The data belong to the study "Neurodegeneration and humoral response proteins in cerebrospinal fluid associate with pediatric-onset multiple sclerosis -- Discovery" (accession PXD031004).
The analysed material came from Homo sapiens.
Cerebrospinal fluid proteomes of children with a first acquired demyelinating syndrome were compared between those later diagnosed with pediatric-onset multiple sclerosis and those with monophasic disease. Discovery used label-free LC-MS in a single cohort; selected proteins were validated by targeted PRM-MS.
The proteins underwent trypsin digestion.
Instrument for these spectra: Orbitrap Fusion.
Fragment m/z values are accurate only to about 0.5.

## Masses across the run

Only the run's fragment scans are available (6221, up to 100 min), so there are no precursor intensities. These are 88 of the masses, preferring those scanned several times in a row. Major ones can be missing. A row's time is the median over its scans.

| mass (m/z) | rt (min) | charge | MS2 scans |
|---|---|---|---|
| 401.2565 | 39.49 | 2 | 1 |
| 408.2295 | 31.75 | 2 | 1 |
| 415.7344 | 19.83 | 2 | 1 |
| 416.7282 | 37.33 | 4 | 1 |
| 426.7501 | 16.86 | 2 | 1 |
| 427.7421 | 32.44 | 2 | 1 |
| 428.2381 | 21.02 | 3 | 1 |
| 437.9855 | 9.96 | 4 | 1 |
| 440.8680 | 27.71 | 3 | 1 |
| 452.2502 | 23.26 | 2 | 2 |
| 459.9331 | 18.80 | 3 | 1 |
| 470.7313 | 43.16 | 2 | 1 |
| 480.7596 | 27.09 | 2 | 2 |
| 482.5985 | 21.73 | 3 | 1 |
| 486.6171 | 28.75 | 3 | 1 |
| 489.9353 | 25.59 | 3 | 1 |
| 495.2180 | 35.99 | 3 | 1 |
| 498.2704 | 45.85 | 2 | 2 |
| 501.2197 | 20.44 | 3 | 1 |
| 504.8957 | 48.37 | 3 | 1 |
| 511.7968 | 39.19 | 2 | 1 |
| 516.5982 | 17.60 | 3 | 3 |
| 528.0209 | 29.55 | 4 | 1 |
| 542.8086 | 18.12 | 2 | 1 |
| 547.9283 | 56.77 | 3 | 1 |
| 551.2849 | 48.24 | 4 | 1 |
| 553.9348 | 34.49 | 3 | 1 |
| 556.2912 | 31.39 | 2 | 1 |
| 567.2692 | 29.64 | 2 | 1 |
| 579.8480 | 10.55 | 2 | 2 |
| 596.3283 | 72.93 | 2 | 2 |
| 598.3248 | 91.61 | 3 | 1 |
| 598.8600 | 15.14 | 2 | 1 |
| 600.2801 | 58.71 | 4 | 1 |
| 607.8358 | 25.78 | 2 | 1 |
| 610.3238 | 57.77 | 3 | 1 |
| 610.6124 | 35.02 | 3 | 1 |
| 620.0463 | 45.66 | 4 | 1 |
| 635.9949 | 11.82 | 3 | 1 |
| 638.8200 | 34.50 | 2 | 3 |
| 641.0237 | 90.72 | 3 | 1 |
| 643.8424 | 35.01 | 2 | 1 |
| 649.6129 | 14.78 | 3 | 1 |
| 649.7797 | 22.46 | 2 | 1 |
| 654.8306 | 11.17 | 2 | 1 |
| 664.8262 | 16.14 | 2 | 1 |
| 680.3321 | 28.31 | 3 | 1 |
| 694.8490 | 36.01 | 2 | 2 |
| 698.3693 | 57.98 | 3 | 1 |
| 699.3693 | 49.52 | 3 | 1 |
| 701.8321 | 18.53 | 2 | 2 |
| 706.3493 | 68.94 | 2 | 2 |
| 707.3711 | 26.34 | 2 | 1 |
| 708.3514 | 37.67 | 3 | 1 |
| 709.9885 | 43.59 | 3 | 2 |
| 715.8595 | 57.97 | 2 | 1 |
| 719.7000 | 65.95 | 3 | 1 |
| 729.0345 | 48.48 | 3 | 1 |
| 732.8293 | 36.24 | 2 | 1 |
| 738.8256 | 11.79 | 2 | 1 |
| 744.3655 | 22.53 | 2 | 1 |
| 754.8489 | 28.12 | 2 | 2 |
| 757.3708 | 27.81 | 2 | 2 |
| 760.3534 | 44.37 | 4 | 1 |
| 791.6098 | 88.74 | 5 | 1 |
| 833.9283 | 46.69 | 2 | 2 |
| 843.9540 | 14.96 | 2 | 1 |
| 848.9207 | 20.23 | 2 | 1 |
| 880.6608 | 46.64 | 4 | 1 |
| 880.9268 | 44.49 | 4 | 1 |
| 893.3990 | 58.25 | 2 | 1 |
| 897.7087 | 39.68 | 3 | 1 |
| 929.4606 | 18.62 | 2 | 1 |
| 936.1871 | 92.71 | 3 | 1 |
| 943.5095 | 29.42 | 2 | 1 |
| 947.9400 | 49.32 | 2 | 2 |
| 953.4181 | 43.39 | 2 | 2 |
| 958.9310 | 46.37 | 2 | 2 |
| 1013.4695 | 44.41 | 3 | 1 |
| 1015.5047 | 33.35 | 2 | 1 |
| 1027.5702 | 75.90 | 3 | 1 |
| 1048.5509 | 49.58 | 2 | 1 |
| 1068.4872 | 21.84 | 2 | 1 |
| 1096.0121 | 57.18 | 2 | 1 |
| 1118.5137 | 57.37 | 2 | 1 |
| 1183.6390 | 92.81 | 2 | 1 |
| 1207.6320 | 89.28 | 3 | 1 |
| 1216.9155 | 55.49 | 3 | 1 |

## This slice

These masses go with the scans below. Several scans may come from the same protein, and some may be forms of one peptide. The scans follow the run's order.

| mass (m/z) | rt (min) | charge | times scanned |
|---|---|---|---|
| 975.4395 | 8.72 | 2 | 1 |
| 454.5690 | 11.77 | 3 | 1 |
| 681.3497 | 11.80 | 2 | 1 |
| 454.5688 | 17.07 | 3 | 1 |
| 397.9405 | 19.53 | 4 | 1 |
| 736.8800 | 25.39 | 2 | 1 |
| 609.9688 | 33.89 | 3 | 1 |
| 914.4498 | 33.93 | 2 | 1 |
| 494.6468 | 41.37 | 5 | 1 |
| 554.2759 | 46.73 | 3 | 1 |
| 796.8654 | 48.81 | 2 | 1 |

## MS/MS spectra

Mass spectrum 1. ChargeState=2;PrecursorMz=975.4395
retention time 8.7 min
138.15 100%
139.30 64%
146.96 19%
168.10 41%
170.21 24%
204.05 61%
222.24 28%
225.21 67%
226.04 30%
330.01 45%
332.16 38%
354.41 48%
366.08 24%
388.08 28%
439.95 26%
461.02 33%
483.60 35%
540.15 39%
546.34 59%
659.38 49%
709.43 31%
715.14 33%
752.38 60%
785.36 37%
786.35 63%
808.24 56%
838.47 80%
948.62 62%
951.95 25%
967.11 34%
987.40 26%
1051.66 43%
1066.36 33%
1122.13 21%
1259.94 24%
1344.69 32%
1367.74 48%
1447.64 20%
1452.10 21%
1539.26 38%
Peak annotations:
b2 225.21
b7 786.35
b3 354.41
b12 1344.69
y1 146.96
Best candidate: SHEETDSTKEEAAKMEK (fairly high)
From: Secretogranin-3 (SCG3, Q8WXD2)

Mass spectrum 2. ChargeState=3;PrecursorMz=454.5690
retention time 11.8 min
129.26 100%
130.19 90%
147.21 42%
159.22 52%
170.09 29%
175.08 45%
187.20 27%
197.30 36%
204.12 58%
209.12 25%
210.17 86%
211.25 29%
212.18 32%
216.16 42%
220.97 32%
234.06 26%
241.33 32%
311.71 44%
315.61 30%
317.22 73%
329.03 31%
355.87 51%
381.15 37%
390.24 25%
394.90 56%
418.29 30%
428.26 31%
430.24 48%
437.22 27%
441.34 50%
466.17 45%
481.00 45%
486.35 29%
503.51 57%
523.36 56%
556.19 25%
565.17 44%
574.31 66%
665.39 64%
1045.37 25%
Peak annotations:
y3 317.22
y6 574.31
y2 204.12
y5 503.51
b10 2+ 523.36
b7 2+ 394.90
y3 2+ 159.22
y9 2+ 441.34
b8 2+ 430.24
b9 2+ 466.17
b2 216.16
y1 147.21
b4 2+ 241.33
y5-NH3 486.35
y2-NH3 187.20
b10 1045.37
Best candidate: SQQHHGLAADLGK (high)
From: Retbindin (RTBDN, Q9BSG5)

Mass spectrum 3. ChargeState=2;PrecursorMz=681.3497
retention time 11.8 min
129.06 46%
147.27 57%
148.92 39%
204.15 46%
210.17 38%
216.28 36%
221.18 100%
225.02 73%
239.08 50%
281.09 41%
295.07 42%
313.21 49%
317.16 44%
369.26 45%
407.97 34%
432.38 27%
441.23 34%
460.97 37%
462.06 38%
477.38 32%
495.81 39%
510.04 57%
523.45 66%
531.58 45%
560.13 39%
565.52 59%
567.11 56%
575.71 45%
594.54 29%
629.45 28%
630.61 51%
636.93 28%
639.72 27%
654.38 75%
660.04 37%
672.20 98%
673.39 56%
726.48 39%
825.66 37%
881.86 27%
Same neutral mass as scan 2, in a different charge state and at about the same time. The peaks in common include that scan's b2, y1, y2, y3 and y9 2+.
Peak annotations:
precursor-H2O 2+ 672.20
y10 2+ 510.04
y1 147.27
y2 204.15
y1-H2O 129.06
y3 317.16
b2 216.28
y9 2+ 441.23
y4 432.38
Best candidate: SQQHHGLAADLGK (high)
From: Retbindin (RTBDN, Q9BSG5)

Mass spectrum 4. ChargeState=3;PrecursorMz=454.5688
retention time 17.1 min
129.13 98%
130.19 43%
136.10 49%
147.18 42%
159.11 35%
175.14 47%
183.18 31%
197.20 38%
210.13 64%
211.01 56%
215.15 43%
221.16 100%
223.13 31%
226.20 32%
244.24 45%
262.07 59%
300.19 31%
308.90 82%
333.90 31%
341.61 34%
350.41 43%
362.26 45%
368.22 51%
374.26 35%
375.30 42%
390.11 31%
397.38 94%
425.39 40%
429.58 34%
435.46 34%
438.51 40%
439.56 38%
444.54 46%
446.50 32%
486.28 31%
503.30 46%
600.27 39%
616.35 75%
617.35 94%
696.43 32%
Peak annotations:
y5 617.35
y2 262.07
y1 175.14
y4 503.30
a2 215.15
y3 375.30
y7 2+ 435.46
Best candidate: ELHLDHNQISR (fairly high); or EGATEEEKLLSR (very low)
From: Fibromodulin (FMOD, Q06828)

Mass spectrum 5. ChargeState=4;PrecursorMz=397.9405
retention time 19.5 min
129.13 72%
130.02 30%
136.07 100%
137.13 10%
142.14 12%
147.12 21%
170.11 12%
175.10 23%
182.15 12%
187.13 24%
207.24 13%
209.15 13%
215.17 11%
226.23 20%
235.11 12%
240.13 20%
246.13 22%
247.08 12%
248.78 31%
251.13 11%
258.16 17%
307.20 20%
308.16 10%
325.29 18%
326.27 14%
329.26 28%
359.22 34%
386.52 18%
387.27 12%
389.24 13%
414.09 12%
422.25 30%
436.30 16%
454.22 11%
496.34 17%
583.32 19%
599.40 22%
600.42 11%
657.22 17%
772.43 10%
Peak annotations:
immonium Y 136.07
y1-H2O 129.13
y4 2+ 248.78
y7 2+ 422.25
y3 2+ 175.10
y1 147.12
y5 583.32
y4 496.34
Best candidate: KLEMEDYPSFMAK (fairly high)
From: Protein AATF (AATF, Q9NY61)

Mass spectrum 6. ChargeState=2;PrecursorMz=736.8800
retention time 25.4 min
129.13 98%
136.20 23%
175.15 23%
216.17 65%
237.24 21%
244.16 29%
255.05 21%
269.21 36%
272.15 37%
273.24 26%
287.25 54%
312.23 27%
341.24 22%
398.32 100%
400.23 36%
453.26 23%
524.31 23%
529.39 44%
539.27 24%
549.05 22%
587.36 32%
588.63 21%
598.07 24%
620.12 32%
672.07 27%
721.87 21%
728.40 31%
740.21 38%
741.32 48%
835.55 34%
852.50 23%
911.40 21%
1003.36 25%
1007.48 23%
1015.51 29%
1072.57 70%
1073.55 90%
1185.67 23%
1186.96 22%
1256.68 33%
Peak annotations:
b3 272.15
a3 244.16
y2 312.23
y9 1003.36
immonium Y 136.20
y1 175.15
a4 341.24
b10 911.40
Best candidate: TGLPTVPSSAYSHR (medium)
From: Centrosome-associated protein ALMS1 (ALMS1, Q8TCU4), if the peptide is right

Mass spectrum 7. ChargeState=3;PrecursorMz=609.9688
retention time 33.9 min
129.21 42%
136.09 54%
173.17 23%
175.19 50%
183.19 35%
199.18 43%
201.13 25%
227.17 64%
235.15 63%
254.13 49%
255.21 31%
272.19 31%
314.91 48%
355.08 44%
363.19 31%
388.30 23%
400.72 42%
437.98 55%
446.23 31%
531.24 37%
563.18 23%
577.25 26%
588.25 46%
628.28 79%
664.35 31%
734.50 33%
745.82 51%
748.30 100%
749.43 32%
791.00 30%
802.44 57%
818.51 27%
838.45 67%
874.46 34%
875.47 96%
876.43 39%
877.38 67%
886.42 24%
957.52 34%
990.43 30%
Peak annotations:
y7 748.30
b6 628.28
b8 838.45
y8 877.38
y1 175.19
b6 2+ 314.91
b5 531.24
y7 iso1 749.43
y4 446.23
b7 2+ 363.19
y9 990.43
b16-H2O 2+ 818.51
y5 577.25
a4 388.30
Best candidate: DAKTDPPIIEGNMEAAR (high)
From: Contactin-1 (CNTN1, Q12860)

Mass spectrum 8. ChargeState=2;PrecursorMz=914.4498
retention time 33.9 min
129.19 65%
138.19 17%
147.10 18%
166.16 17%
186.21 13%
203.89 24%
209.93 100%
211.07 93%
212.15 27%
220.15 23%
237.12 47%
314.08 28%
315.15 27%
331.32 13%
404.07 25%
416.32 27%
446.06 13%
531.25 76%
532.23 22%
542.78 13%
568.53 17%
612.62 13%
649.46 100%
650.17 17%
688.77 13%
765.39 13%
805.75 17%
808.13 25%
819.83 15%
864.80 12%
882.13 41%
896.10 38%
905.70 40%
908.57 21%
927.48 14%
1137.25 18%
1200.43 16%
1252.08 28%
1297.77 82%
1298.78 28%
Peak annotations:
y12 2+ 649.46
y12 1297.77
b5 531.25
precursor-H2O 2+ 905.70
y12 iso1 1298.78
b4 416.32
b5 iso1 532.23
y11 1200.43
y4 446.06
Best candidate: DAKTDPPIIEGNMEAAR (fairly high)
From: Contactin-1 (CNTN1, Q12860)

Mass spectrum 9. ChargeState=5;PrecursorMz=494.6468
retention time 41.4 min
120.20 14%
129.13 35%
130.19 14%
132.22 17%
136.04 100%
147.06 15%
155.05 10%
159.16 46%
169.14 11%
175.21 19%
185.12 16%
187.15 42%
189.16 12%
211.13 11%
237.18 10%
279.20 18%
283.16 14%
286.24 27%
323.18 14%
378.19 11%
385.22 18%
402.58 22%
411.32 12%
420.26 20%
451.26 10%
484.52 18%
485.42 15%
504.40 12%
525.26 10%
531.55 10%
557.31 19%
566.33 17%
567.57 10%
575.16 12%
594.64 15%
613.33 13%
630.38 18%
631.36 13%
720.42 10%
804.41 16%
Peak annotations:
immonium Y 136.04
y4 or b4 420.26
y1 175.21
y5 557.31
y5 2+ 279.20
y9 2+ 566.33
y7-NH3 804.41
immonium F 120.20
y7 2+ 411.32
y6 720.42
Best candidate: SGKFTC[Carbamidomethyl]KVPGLYYFTYHASSR (fairly high)
From: Complement C1q subcomponent subunit B (C1QB, P02746)

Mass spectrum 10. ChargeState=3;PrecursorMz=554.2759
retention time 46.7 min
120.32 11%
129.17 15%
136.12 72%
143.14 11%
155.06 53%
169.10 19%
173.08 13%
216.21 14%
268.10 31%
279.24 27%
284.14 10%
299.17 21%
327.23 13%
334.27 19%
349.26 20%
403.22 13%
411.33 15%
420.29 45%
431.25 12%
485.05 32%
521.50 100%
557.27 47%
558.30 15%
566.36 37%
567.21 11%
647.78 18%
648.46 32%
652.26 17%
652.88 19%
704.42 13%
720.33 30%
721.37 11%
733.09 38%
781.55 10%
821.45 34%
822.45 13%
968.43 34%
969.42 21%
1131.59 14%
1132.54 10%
Relative to scan 9, this peptide measures about 808.39 Da lighter. Recurring here: scan 9's y5, y5 2+, y6, y7 2+ and y9 2+.
Peak annotations:
y13 3+ 521.50
immonium Y 136.12
y5 557.27
y4 420.29
y12 2+ 733.09
y9 2+ 566.36
y8 968.43
y7 821.45
y8 2+ 485.05
y6 720.33
y5 2+ 279.24
y8 iso1 969.42
y3 or b4-H2O 349.26
a2 169.10
y10 2+ 647.78
y7 2+ 411.33
y5 iso1 558.30
y9 1131.59
y11 2+ 704.42
y4-NH3 403.22
y6 iso1 721.37
y9 iso1 1132.54
y13 2+ 781.55
Best candidate: VPGLYYFTYHASSR (high)
From: Complement C1q subcomponent subunit B (C1QB, P02746)

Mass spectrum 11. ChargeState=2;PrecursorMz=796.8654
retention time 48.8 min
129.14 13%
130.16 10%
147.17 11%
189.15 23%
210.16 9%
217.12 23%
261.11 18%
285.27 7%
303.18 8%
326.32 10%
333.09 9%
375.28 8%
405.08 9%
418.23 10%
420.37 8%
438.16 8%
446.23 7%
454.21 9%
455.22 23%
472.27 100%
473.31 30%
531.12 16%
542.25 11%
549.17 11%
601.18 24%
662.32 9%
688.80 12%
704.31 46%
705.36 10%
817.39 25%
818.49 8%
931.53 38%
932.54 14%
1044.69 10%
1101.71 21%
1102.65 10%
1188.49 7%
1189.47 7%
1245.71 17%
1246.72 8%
Peak annotations:
y4 472.27
y6 704.31
y8 931.53
y4 iso1 473.31
y7 817.39
y5 601.18
b2 217.12
y4-NH3 455.22
a2 189.15
y10 1101.71
y2 261.11
y12 1245.71
b6-H2O 531.12
y8 iso1 932.54
y1-H2O 129.14
y13 2+ 688.80
b6 549.17
y1 147.17
y9 1044.69
y10 iso1 1102.65
y6 iso1 705.36
b4 405.08
y4-H2O 454.21
b7 662.32
y7 iso1 818.49
y3 375.28
y12 iso1 1246.72
y11 1188.49
Best candidate: LCMGSGLNLCEPNNK (high)
From: Serotransferrin (TF, P02787)

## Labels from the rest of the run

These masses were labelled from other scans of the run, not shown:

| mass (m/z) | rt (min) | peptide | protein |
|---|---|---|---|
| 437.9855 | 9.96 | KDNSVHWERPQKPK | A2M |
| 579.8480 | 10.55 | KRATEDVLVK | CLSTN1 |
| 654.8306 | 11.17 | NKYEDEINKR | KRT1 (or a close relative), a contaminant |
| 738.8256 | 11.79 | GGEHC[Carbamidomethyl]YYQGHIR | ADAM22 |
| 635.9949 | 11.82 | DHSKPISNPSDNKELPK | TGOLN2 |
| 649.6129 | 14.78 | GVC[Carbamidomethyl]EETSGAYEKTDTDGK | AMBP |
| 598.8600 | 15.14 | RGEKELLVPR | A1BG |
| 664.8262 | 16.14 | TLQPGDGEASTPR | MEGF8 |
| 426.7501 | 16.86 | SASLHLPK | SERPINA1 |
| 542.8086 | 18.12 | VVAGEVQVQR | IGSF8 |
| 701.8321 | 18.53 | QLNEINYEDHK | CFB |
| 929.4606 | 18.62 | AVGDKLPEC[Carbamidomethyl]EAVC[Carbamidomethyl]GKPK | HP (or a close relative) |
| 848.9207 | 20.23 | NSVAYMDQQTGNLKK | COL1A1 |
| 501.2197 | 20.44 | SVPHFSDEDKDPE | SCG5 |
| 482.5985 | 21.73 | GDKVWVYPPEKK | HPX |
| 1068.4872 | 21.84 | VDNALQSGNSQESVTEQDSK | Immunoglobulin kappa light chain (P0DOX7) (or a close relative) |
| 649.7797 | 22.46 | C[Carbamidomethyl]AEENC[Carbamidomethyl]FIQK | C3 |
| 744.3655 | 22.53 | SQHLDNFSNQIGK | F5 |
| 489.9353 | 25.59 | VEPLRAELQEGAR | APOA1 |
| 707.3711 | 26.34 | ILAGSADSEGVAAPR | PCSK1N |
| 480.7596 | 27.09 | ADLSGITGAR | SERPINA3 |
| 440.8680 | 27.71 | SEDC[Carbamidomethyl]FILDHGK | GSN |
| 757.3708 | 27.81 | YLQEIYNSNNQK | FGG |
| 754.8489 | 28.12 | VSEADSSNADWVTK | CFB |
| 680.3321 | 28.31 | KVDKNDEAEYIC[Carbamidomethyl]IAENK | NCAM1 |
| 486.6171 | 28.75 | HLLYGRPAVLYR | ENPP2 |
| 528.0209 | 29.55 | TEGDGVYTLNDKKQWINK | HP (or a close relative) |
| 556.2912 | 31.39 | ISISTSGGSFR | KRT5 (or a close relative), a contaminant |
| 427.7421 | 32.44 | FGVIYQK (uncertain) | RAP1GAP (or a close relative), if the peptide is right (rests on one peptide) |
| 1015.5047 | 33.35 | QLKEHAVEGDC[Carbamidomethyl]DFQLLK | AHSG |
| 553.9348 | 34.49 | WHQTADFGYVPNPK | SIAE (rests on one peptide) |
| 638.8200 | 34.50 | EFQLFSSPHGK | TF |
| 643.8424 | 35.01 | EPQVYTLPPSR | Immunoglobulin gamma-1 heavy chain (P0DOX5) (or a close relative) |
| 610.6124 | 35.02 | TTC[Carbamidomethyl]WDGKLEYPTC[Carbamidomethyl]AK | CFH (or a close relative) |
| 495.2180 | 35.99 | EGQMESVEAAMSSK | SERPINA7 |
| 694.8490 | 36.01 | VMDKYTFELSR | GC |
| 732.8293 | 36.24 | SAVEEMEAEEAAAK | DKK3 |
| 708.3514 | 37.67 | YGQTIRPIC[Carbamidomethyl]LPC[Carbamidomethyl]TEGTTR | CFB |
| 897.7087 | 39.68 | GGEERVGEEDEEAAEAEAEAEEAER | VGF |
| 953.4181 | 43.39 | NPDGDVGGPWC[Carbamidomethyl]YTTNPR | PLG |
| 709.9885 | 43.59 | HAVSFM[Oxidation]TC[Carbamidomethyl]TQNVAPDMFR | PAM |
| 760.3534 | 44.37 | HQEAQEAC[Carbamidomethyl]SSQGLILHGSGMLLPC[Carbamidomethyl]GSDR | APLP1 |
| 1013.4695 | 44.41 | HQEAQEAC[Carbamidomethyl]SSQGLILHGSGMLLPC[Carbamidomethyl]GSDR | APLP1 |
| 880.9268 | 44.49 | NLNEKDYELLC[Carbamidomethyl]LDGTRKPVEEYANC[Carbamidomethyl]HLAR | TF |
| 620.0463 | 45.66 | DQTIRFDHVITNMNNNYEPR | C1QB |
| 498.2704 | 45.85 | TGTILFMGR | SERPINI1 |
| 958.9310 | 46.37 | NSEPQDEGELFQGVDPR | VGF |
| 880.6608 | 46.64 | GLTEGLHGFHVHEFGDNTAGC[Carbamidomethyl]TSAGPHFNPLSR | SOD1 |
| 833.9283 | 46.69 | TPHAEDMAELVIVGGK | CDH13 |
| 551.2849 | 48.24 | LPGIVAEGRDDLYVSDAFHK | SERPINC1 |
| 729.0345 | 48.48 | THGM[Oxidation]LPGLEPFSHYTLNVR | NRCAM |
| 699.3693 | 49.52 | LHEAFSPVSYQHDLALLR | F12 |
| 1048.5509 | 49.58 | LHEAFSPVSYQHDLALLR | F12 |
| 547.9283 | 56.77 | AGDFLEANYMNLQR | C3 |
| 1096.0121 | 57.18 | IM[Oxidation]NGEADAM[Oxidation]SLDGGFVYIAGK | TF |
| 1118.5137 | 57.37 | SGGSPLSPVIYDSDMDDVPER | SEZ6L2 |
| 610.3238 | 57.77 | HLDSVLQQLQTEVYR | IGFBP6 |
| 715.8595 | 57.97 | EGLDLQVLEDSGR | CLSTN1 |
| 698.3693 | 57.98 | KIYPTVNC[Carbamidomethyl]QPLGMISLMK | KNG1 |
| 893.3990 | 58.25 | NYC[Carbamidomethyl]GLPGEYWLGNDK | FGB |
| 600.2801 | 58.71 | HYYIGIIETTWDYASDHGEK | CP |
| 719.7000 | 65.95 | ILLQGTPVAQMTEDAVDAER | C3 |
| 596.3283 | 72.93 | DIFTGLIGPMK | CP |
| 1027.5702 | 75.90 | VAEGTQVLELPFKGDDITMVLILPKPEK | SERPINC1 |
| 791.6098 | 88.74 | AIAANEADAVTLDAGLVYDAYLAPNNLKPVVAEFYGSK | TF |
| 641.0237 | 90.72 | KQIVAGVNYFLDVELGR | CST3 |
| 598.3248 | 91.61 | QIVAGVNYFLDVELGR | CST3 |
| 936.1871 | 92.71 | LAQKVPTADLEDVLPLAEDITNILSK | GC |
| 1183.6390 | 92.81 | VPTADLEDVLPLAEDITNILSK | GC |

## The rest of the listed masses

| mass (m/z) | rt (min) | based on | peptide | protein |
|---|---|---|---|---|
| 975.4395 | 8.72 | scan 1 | SHEETDSTKEEAAKMEK | SCG3 |
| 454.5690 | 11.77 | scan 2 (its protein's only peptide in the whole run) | SQQHHGLAADLGK | RTBDN (rests on one peptide) |
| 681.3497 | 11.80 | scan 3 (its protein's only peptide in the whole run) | SQQHHGLAADLGK | RTBDN (rests on one peptide) |
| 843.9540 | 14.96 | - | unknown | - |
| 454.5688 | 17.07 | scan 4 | ELHLDHNQISR | FMOD |
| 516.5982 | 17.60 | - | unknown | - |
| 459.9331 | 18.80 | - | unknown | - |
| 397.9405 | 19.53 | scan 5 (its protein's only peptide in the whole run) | KLEMEDYPSFMAK | AATF (rests on one peptide) |
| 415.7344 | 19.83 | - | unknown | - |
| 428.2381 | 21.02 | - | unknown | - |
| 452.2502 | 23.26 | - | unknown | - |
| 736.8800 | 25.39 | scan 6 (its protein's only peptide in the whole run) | TGLPTVPSSAYSHR (uncertain) | ALMS1, if the peptide is right (rests on one peptide) |
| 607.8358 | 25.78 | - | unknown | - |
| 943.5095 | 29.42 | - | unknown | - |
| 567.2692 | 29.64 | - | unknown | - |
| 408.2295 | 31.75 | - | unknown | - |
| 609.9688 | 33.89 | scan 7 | DAKTDPPIIEGNMEAAR | CNTN1 |
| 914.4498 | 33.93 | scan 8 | DAKTDPPIIEGNMEAAR | CNTN1 |
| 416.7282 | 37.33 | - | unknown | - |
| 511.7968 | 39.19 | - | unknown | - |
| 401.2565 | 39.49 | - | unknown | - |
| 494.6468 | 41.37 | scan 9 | SGKFTC[Carbamidomethyl]KVPGLYYFTYHASSR | C1QB |
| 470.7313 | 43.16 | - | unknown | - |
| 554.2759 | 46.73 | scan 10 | VPGLYYFTYHASSR | C1QB |
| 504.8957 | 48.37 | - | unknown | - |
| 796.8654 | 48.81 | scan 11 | LCMGSGLNLCEPNNK | TF |
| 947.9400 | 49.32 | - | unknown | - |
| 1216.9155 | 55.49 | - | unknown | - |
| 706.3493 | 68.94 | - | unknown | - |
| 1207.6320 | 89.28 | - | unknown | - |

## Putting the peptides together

- Scans 9 and 10: 2 peptides of Complement C1q subcomponent subunit B (C1QB, P02746). These scans cover residues 157-177 of its 253 residues.